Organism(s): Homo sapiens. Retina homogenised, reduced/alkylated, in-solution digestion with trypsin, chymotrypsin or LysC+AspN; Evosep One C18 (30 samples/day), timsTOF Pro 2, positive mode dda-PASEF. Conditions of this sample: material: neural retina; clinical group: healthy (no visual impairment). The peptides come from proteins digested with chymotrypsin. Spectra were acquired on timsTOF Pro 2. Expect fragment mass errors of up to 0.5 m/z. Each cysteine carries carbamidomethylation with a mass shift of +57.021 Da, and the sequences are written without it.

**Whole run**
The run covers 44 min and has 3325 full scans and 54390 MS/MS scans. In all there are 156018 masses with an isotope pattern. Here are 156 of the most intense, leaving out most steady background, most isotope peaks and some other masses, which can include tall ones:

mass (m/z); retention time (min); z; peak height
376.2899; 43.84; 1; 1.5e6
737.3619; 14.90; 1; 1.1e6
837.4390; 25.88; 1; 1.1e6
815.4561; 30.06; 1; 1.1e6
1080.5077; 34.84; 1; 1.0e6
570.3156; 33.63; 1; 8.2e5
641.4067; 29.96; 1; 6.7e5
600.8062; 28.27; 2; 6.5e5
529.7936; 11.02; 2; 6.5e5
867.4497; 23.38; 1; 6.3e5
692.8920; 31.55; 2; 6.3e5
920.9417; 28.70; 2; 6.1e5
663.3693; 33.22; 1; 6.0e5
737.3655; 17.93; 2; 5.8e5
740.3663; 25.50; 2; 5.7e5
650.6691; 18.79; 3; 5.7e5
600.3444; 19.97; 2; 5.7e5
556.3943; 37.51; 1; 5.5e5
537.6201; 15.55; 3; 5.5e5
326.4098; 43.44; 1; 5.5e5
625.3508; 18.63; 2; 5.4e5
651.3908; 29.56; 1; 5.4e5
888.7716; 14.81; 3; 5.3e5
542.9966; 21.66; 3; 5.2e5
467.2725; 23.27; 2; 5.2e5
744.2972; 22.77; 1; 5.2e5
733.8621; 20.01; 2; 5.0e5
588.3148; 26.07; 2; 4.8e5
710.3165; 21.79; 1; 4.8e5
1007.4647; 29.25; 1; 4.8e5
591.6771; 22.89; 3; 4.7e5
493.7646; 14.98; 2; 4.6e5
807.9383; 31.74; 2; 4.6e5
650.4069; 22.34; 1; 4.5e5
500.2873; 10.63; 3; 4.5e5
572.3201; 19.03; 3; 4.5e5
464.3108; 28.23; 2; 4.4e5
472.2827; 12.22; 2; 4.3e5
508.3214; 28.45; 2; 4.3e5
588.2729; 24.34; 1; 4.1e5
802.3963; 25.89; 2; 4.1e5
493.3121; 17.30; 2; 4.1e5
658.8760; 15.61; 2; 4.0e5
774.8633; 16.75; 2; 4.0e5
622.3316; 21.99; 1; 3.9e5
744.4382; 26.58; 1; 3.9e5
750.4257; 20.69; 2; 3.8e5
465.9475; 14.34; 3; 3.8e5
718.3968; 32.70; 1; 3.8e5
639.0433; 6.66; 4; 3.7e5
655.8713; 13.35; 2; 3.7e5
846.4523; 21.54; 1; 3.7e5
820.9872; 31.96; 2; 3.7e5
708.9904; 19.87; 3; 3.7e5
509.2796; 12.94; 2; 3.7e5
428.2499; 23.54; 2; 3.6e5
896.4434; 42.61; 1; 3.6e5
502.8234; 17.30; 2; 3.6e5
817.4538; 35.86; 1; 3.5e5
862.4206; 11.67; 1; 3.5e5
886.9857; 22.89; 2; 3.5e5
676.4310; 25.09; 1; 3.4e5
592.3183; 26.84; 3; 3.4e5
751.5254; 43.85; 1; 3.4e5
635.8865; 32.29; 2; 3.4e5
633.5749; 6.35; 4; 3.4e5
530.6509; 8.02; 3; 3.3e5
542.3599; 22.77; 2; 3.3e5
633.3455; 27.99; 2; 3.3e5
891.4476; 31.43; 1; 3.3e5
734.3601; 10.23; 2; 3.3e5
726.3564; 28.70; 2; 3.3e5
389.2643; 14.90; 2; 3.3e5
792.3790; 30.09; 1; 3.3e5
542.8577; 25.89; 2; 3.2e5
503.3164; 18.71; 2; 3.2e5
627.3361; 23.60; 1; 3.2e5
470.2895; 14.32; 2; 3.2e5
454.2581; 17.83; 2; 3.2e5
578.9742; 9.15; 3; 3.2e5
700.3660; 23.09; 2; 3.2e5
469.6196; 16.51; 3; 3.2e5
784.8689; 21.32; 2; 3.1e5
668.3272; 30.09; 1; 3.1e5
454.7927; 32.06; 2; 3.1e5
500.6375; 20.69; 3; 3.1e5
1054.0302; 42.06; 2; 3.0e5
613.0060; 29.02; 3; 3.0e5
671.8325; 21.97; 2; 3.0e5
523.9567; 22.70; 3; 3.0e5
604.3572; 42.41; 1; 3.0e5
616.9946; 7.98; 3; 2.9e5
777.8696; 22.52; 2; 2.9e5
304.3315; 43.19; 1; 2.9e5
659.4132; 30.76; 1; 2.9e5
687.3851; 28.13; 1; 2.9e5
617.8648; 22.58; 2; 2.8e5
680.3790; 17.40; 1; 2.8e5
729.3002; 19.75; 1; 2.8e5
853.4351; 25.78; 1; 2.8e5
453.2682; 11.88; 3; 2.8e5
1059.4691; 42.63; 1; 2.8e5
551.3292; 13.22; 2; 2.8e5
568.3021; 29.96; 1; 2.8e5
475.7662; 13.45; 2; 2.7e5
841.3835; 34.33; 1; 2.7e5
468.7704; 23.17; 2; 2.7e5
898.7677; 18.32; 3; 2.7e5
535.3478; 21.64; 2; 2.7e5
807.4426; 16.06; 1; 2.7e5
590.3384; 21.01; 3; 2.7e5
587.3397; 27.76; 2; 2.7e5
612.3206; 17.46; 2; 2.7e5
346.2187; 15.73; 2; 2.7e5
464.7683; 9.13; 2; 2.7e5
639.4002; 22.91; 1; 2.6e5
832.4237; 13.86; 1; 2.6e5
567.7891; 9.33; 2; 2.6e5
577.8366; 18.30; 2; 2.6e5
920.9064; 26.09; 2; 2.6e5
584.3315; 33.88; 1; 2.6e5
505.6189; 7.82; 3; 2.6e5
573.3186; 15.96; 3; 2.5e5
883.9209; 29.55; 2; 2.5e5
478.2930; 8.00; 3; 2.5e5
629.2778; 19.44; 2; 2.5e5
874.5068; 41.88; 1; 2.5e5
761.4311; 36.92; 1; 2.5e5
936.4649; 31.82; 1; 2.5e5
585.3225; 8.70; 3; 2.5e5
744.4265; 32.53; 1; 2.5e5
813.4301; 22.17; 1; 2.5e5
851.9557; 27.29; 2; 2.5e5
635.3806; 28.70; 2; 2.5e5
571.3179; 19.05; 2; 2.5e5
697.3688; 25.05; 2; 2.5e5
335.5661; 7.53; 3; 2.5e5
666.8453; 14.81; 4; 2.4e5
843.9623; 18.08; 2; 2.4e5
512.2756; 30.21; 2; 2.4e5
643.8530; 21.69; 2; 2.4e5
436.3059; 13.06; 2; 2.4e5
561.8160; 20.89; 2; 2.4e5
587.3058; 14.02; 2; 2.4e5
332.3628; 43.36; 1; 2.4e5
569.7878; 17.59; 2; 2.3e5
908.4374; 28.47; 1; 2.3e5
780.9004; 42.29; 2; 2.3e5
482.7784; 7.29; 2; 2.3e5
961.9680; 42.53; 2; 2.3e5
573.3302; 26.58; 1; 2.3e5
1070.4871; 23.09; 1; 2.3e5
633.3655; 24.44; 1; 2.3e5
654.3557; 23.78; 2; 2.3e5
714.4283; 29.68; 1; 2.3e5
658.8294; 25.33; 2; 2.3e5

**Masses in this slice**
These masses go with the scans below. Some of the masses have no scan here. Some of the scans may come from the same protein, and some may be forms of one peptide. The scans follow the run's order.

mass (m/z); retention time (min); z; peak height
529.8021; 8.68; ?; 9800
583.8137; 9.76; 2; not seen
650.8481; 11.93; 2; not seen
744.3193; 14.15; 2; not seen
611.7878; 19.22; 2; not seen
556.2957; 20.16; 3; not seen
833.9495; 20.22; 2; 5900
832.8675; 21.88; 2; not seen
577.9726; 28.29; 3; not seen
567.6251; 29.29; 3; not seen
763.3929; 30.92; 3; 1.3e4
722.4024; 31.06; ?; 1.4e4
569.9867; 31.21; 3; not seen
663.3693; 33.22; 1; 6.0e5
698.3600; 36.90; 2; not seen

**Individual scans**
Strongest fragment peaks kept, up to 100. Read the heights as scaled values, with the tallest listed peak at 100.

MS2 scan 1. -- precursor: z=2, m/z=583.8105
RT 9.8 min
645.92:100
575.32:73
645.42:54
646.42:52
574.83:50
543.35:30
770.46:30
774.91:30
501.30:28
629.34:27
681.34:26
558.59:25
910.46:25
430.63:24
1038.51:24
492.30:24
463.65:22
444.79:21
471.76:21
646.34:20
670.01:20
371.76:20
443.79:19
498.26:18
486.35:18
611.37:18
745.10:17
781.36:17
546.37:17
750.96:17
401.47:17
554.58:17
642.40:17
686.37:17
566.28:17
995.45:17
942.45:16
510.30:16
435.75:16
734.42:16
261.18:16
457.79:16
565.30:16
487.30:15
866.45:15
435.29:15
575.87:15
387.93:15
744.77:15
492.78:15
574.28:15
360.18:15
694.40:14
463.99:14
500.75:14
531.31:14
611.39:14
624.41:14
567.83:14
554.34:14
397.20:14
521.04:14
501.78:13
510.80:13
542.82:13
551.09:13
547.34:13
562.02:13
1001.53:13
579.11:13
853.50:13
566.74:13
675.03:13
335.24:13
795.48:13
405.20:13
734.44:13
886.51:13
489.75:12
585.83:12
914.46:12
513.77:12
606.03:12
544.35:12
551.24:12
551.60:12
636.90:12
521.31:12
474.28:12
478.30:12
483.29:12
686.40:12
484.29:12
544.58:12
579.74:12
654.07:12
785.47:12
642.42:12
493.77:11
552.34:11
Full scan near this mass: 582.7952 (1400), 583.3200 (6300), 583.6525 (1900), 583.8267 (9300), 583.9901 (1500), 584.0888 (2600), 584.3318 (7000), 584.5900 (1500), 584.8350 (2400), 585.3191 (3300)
Peptide: KQTKGVGASGSF (0.99)
Matched peaks: y4 397.20, b4 486.35, b5 543.35, b5+i 544.35, p-H2O²⁺ 574.83, y7 or b6-H2O 624.41, b6 642.40, y8 681.34, b8 770.46, y10 910.46, b10 914.46, b11 1001.53, y11 1038.51

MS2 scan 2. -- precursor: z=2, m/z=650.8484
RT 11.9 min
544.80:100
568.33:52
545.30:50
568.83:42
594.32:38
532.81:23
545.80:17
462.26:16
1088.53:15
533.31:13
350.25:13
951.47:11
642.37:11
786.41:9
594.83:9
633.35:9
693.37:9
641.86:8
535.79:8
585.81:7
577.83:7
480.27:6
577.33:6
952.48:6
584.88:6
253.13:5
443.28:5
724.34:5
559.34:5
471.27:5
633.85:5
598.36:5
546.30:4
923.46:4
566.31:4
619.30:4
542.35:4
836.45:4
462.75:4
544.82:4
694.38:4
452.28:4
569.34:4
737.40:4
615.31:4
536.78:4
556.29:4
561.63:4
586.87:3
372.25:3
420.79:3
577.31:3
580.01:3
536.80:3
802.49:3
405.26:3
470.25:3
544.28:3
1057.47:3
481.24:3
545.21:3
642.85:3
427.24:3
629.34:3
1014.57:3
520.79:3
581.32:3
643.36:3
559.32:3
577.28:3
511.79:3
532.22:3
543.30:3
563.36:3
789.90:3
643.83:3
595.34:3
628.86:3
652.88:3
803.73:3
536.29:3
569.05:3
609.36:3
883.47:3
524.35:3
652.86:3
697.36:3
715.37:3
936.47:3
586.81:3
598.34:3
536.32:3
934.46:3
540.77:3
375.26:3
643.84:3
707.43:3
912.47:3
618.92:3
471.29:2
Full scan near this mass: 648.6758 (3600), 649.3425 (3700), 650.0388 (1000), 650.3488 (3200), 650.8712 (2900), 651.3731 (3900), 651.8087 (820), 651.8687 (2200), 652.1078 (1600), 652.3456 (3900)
Peptide: IVHDEVKDKAF (0.99)
Matched peaks: b3 350.25, y4-H2O 462.26, y4 480.27, b9²⁺ 532.81, y9²⁺ 544.80, b10²⁺ 568.33, b5 594.32, p-H2O²⁺ 641.86, b6 693.37, b6+i 694.38, y6 707.43, y7 836.45, y8-NH3 934.46, b8 936.47, y8 951.47, y8+i 952.48, y9 1088.53

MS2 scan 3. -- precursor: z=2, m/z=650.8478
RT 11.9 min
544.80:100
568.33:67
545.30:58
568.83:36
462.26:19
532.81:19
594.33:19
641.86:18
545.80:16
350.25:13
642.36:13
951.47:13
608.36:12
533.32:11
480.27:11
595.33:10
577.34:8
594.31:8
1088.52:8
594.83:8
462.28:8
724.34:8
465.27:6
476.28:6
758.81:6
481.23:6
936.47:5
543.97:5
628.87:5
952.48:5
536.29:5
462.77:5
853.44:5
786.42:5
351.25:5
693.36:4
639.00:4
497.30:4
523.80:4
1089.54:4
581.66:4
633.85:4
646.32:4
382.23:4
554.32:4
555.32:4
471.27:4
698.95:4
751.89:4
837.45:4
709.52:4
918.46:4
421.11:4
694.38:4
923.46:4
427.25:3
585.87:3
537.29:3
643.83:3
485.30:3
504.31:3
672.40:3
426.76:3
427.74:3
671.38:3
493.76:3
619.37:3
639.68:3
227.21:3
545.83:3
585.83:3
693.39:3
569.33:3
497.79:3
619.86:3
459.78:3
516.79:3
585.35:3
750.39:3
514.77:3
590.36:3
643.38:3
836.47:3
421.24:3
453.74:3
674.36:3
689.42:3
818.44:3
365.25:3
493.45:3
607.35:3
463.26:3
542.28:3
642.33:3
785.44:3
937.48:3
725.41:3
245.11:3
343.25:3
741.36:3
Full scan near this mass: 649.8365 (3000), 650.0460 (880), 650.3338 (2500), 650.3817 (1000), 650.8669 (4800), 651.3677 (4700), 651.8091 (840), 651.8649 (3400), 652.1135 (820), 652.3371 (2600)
Same precursor as scan 2 and at about the same time. The peaks in common include that scan's b8, b9²⁺, b10²⁺, y4, y7, y8, y9 and y9²⁺.
Peptide: IVHDEVKDKAF (0.99)
Matched peaks: b3 350.25, b3+i 351.25, y3 365.25, y4-H2O 462.26, b4 465.27, y4 480.27, b9²⁺ 532.81, y9²⁺ 544.80, b10²⁺ 568.33, y5-H2O 590.36, b5 594.33, y5 608.36, p-H2O²⁺ 641.86, y6-H2O 689.42, b6 693.36, y7-H2O 818.44, y7 836.47, b8-H2O 918.46, b8 936.47, b8+i 937.48, y8 951.47, y8+i 952.48, y9 1088.52, y9+i 1089.54

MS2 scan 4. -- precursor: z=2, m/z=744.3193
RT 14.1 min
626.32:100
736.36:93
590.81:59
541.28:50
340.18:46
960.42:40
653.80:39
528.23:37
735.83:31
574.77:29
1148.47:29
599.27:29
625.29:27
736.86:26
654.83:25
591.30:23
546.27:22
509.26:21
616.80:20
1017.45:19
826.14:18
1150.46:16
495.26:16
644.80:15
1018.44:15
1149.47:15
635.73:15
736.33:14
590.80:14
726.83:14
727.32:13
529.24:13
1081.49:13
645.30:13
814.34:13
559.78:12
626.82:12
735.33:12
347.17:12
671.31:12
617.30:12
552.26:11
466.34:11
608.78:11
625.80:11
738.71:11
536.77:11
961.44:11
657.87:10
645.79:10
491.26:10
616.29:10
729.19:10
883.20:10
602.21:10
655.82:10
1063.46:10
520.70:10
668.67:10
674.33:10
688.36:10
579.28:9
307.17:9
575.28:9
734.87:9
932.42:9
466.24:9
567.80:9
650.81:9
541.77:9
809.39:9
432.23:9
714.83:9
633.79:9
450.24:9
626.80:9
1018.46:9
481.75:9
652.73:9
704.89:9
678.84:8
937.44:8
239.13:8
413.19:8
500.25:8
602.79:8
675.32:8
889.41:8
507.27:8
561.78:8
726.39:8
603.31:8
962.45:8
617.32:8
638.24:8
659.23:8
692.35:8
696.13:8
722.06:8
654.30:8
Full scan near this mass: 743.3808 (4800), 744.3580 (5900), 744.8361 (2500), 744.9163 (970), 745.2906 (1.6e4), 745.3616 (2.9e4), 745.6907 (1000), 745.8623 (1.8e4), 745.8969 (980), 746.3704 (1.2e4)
Peptide: MGSNRGASQAGMTGY (0.99)
Matched peaks: y2 239.13, y3 340.18, y5 528.23, b5 546.27, a6 575.28, y6 599.27, b6 603.31, b14²⁺ 653.80, b7 674.33, y14²⁺ 678.84, y7 727.32, p-H2O²⁺ 735.33, y8 814.34, b9 889.41, b10 960.42, b10+i 961.44, b11 1017.45, b11+i 1018.44, y11-NH3 1081.49, b12 1148.47, b12+i 1149.47

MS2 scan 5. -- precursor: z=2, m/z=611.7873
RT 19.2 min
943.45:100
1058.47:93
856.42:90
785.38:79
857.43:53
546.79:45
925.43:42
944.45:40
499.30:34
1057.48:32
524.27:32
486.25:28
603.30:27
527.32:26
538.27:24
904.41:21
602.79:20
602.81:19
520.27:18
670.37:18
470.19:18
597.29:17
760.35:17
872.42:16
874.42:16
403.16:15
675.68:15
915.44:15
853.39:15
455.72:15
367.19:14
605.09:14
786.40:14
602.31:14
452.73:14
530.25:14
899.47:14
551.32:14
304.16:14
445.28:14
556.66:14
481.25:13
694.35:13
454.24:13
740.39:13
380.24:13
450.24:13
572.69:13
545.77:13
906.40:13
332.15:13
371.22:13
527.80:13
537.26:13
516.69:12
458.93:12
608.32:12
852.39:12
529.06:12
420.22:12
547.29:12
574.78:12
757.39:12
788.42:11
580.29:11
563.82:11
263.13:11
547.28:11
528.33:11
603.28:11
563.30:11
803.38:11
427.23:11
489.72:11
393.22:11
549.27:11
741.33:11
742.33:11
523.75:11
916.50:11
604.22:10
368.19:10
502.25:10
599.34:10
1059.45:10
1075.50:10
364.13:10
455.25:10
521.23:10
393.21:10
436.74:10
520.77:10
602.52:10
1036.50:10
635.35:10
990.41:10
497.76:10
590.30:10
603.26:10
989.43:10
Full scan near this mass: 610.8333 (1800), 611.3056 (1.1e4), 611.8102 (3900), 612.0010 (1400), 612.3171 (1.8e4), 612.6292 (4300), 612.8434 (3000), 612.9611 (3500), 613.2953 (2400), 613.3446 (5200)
Peptide: ADIAREEASNF (0.99)
Matched peaks: y2-NH3 263.13, y3 367.19, b4 371.22, b5 527.32, y5-H2O 549.27, p-H2O²⁺ 602.79, b7 785.38, b7+i 786.40, y7 852.39, b8 856.42, b8+i 857.43, y8-NH3 906.40, b9-H2O 925.43, b9 943.45, b9+i 944.45, y9 1036.50, b10 1057.48

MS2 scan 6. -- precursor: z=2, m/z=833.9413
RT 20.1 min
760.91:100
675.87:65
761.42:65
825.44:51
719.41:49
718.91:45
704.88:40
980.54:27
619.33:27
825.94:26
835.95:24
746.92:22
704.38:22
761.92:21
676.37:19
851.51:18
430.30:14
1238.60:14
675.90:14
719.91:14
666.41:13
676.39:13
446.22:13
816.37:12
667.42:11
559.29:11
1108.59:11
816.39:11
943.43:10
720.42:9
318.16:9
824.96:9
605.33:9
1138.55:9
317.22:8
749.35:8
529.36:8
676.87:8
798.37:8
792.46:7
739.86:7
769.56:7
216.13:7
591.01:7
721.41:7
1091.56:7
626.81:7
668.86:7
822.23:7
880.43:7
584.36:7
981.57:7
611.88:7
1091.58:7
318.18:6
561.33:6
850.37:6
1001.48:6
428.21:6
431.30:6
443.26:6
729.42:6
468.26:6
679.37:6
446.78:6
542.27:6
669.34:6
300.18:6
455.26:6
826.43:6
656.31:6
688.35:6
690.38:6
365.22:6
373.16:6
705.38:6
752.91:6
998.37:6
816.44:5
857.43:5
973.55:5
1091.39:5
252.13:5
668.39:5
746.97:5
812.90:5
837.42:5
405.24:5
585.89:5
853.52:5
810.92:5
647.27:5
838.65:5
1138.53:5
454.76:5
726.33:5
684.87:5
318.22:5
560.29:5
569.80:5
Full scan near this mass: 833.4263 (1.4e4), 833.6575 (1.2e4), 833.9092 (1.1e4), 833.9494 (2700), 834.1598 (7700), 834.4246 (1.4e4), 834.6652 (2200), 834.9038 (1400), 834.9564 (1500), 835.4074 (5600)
Peptide: TESQLQEGKHVIGLQ (0.99)
Matched peaks: y3 317.22, b3 318.16, b4-H2O 428.21, y4 430.30, b4 446.22, y5 529.36, b5-NH3 542.27, b5 559.29, b5+i 560.29, b11²⁺ 619.33, y6 666.41, b6-H2O 669.34, y12²⁺ or b12²⁺ 675.87, b13²⁺ 704.38, y13²⁺ 718.91, b14²⁺ 760.91, b7-H2O 798.37, b7 816.37, p-H2O²⁺ 824.96, y8 851.51, a9 973.55, y9 980.54, y9+i 981.57, b9 1001.48, y10-NH3 1091.56, y10 1108.59, b10 1138.55

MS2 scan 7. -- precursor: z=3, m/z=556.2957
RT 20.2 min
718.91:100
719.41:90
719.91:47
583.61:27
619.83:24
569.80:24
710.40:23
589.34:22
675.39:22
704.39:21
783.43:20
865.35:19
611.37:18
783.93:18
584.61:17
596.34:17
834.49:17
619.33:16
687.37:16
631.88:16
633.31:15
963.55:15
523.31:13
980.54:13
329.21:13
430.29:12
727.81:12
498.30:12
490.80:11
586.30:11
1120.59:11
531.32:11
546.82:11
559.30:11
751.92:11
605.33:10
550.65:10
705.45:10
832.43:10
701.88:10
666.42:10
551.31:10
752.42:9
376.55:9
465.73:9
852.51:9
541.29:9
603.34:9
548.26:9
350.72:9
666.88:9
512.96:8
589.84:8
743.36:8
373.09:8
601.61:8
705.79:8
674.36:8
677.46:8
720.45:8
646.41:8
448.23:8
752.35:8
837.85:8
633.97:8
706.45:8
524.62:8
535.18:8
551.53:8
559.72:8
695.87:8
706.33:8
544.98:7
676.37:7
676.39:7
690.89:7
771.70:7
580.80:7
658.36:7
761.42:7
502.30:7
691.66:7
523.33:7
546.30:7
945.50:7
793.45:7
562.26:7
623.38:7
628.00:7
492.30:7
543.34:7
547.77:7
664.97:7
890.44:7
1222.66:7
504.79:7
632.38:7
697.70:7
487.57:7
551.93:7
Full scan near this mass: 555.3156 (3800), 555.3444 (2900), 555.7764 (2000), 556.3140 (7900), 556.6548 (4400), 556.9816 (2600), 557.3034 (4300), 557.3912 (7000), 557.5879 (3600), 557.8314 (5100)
The same neutral mass as scan 6, in a different charge state and at about the same time. Recurring here: that scan's b5, b11²⁺, b13²⁺, y4, y6, y9 and y13²⁺.
Peptide: TESQLQEGKHVIGLQ (0.99)
Matched peaks: y4 430.29, y9²⁺ 490.80, b5-H2O 541.29, p-H2O³⁺ 550.65, b5 559.30, b10²⁺ 569.80, y11²⁺ 611.37, b11²⁺ 619.33, y6 666.42, y12²⁺ 675.39, b6 687.37, b13²⁺ 704.39, y13²⁺ 718.91, y14²⁺ 783.43, y9 980.54

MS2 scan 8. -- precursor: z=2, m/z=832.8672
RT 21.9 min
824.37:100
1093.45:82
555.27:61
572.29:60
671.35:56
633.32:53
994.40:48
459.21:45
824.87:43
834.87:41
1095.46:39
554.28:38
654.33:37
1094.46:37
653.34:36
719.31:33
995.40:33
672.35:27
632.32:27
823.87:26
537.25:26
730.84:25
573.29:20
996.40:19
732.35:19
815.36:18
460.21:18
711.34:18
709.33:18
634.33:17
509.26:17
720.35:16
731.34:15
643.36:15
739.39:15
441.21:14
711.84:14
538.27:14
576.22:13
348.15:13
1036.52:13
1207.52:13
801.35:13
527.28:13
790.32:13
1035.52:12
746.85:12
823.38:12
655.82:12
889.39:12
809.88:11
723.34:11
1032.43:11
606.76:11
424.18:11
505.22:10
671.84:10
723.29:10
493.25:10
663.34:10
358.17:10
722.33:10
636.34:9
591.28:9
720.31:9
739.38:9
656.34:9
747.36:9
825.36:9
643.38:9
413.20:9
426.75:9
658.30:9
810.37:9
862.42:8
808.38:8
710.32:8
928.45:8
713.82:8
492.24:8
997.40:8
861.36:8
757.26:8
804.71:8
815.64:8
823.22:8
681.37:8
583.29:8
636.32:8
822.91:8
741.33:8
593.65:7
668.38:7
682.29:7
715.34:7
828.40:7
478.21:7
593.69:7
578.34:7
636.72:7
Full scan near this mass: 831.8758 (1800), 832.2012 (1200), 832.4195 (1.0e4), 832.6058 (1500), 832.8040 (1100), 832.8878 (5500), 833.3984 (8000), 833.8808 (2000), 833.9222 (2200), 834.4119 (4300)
Peptide: GDANTIVCNSKDGGAW (0.99)
Matched peaks: b4 358.17, b5-H2O 441.21, b5 459.21, b5+i 460.21, y5 505.22, b6-H2O 554.28, b6-NH3 555.27, b6 572.29, b6+i 573.29, y6 633.32, y6+i 634.33, a7 643.36, b7-H2O 653.34, b7-NH3 or y12²⁺ 654.33, b7 671.35, y13²⁺ 711.34, y7 720.35, y14²⁺ 746.85, p-H2O²⁺ 823.87, y9 994.40, y9+i 995.40, b10 1032.43, y10 1093.45, y10+i 1094.46

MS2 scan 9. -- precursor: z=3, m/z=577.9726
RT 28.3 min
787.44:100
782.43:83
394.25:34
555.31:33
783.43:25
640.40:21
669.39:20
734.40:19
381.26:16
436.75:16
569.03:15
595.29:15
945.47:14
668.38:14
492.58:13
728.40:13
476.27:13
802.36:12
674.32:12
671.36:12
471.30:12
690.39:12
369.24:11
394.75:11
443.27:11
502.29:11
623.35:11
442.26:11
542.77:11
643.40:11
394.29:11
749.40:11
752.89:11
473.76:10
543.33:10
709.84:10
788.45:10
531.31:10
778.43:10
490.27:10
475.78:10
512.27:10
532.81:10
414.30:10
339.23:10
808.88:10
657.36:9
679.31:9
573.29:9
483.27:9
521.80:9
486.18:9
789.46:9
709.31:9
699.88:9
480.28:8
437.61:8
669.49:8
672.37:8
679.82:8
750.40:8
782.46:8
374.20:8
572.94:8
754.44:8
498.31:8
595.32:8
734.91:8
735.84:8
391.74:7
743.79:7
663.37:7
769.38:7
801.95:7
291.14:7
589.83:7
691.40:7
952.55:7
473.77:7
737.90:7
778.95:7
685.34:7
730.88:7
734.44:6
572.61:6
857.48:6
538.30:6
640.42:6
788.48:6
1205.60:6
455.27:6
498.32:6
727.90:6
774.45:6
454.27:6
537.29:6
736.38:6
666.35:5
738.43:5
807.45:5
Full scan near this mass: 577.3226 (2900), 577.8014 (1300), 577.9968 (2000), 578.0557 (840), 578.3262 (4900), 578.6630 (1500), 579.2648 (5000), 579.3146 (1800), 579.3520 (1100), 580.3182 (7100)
Peptide: REPATINYPFEKGPL (0.99)
Matched peaks: b7²⁺ 391.74, y7²⁺ 394.25, y4 414.30, b4 454.27, y8²⁺ 475.78, b9²⁺ 521.80, y9²⁺ 532.81, b5-H2O 537.29, b5-NH3 538.30, y5 543.33, b5 555.31, b10²⁺ 595.29, b6 668.38, y6 690.39, y6+i 691.40, b7 782.43, y7 787.44, b8 945.47

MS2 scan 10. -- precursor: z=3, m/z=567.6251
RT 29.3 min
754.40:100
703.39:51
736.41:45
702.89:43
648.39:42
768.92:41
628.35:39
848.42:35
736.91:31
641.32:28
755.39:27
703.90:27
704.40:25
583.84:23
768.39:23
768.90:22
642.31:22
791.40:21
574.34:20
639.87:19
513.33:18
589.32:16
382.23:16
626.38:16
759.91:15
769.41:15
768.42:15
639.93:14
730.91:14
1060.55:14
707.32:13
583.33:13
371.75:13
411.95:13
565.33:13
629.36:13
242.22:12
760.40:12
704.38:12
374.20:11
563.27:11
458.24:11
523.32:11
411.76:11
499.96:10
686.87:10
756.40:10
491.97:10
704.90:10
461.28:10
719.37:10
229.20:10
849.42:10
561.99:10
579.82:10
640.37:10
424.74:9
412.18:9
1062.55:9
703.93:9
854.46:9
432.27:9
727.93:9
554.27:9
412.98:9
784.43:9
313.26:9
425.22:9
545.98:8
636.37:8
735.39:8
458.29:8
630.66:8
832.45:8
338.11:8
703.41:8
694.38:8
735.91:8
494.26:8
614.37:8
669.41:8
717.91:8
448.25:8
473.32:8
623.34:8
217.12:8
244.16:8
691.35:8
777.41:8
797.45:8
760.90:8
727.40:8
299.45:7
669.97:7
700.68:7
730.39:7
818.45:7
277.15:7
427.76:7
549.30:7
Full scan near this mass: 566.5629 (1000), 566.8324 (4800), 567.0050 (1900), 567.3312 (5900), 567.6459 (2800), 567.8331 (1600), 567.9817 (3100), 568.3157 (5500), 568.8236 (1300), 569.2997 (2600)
Peptide: LKAAEDYGVIKTDMF (0.98)
Matched peaks: b2 242.22, b3 313.26, y3 412.18, b8²⁺ 424.74, b5 513.33, y5-H2O 623.34, b6 628.35, b6+i 629.36, y5 641.32, b13²⁺ 702.89, y13²⁺ 730.39, y6-H2O 736.41, y6 754.40, y6+i 755.39, b14²⁺ 768.39, b7 791.40, b8 848.42, b8+i 849.42, b10 1060.55

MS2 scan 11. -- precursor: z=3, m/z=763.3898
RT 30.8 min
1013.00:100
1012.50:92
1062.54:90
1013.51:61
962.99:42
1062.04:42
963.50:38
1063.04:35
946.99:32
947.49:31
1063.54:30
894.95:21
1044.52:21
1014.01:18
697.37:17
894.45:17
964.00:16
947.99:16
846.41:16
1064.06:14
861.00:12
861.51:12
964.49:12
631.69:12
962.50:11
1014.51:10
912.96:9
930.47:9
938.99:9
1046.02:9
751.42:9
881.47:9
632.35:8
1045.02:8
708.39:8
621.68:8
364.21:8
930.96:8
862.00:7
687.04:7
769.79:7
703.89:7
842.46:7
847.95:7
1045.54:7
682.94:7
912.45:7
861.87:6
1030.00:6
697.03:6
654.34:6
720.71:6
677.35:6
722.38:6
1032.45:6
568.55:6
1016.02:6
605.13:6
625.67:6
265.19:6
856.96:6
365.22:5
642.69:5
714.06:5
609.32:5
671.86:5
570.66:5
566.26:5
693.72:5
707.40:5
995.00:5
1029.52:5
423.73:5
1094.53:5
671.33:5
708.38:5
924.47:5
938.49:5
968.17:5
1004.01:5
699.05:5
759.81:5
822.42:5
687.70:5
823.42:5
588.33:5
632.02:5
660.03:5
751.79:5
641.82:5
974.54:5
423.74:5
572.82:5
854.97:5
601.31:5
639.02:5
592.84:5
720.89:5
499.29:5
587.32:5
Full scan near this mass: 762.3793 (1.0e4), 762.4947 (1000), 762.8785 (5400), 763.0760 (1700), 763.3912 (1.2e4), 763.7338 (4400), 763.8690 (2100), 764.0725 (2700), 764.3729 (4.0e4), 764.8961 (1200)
Peptide: SLYPDGSKPVKVPENPPSMVF (0.98)
Matched peaks: y2 265.19, b3 364.21, b18³⁺ 631.69, y6 677.35, b16-NH3²⁺ or b16-H2O²⁺ 846.41, b17-H2O²⁺ 894.45, b18²⁺ 946.99, y18²⁺ 962.99, b19²⁺ 1013.00, y19²⁺ 1045.02, b20²⁺ 1062.54

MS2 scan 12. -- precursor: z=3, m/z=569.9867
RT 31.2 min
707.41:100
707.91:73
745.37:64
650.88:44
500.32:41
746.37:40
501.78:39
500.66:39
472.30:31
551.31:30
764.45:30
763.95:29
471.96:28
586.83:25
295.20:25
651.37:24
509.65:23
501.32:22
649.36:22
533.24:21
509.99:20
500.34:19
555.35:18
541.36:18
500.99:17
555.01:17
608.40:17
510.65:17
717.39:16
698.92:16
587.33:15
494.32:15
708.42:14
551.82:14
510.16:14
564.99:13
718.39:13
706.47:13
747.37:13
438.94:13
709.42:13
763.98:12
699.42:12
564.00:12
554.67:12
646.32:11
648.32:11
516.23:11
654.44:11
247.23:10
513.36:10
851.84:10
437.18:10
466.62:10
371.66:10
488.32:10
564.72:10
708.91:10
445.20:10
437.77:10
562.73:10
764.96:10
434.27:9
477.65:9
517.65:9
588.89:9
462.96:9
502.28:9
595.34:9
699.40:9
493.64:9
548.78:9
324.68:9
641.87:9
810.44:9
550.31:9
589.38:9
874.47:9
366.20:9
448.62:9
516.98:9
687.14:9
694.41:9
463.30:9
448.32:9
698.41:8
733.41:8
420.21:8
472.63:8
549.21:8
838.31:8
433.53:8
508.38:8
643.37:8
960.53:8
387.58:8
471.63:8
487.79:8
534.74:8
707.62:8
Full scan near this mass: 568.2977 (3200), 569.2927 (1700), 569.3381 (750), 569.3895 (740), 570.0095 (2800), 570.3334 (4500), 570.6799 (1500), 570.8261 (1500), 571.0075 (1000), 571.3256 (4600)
Peptide: TCRDIVKEVAKIIY (0.99)
Matched peaks: y2 295.20, b12³⁺ 472.30, b8²⁺ 501.78, b4 533.24, b9²⁺ 551.31, b10²⁺ 586.83, b5 646.32, b11²⁺ 650.88, y6 706.47, b12²⁺ 707.41, b6 745.37, b6+i 746.37, b13²⁺ 763.95

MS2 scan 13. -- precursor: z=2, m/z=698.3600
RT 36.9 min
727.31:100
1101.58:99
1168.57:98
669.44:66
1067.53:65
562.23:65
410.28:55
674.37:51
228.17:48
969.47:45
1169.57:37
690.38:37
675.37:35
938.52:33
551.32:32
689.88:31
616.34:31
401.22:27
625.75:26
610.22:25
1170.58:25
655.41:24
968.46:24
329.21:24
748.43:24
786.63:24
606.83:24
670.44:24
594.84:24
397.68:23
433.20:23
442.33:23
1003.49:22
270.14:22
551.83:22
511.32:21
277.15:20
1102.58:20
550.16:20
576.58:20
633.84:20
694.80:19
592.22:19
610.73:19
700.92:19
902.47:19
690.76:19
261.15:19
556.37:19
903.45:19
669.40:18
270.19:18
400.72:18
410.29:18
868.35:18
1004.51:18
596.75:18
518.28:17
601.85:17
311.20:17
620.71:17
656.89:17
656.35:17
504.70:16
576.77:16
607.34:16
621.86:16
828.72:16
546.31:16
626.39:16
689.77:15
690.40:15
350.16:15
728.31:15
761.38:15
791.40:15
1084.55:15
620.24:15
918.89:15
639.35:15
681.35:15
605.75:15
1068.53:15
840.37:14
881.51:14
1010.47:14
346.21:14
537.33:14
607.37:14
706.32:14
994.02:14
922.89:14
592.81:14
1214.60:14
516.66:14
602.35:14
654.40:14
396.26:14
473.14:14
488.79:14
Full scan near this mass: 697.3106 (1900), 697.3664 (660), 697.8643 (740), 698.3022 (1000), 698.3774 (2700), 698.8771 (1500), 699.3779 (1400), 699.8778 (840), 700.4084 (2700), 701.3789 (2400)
Peptide: NLTVKLPDGYEF (0.99)
Matched peaks: b2 228.17, y2-H2O 277.15, b3-H2O 311.20, b3 329.21, b4-H2O 410.28, b10²⁺ 551.32, b5 556.37, b6 669.44, b6+i 670.44, y6 727.31, y6+i 728.31, b7-H2O 748.43, y7 840.37, b8 881.51, b9 938.52, y8 968.46, y9 1067.53, y9+i 1068.53, b10-NH3 1084.55, b10 1101.58, b10+i 1102.58, y10 1168.57, y10+i 1169.57

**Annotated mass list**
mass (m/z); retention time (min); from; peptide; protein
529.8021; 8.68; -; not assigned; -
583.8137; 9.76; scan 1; KQTKGVGASGSF; H1-0
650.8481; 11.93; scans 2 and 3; IVHDEVKDKAF; PSMA3
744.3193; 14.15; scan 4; MGSNRGASQAGMTGY; TAGLN
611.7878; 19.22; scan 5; ADIAREEASNF; PSMA3
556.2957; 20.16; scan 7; TESQLQEGKHVIGLQ; TAGLN
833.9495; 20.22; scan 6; TESQLQEGKHVIGLQ; TAGLN
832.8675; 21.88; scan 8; GDANTIVCNSKDGGAW; LGALS1
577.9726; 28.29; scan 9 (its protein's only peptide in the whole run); REPATINYPFEKGPL; NDUFS8 (rests on one peptide)
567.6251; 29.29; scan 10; LKAAEDYGVIKTDMF; TAGLN
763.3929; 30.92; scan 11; SLYPDGSKPVKVPENPPSMVF; TAGLN
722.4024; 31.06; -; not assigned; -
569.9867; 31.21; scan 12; TCRDIVKEVAKIIY; PSMA3
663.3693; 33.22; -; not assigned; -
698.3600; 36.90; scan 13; NLTVKLPDGYEF; LGALS1

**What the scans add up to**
- Scans 2, 3, 5 and 12: 3 peptides of Proteasome subunit alpha type-3 (PSMA3, P25788). These scans cover residues 89-99 and 186-210 of its 255 residues.
- Scans 4, 6, 7, 10 and 11: 4 peptides of Transgelin (TAGLN, Q01995). These scans cover residues 68-88, 98-112 and 164-193 of its 201 residues.
- Scans 8 and 13: 2 peptides of Galectin-1 (LGALS1, P09382). These scans cover residues 54-69 and 96-107 of its 135 residues.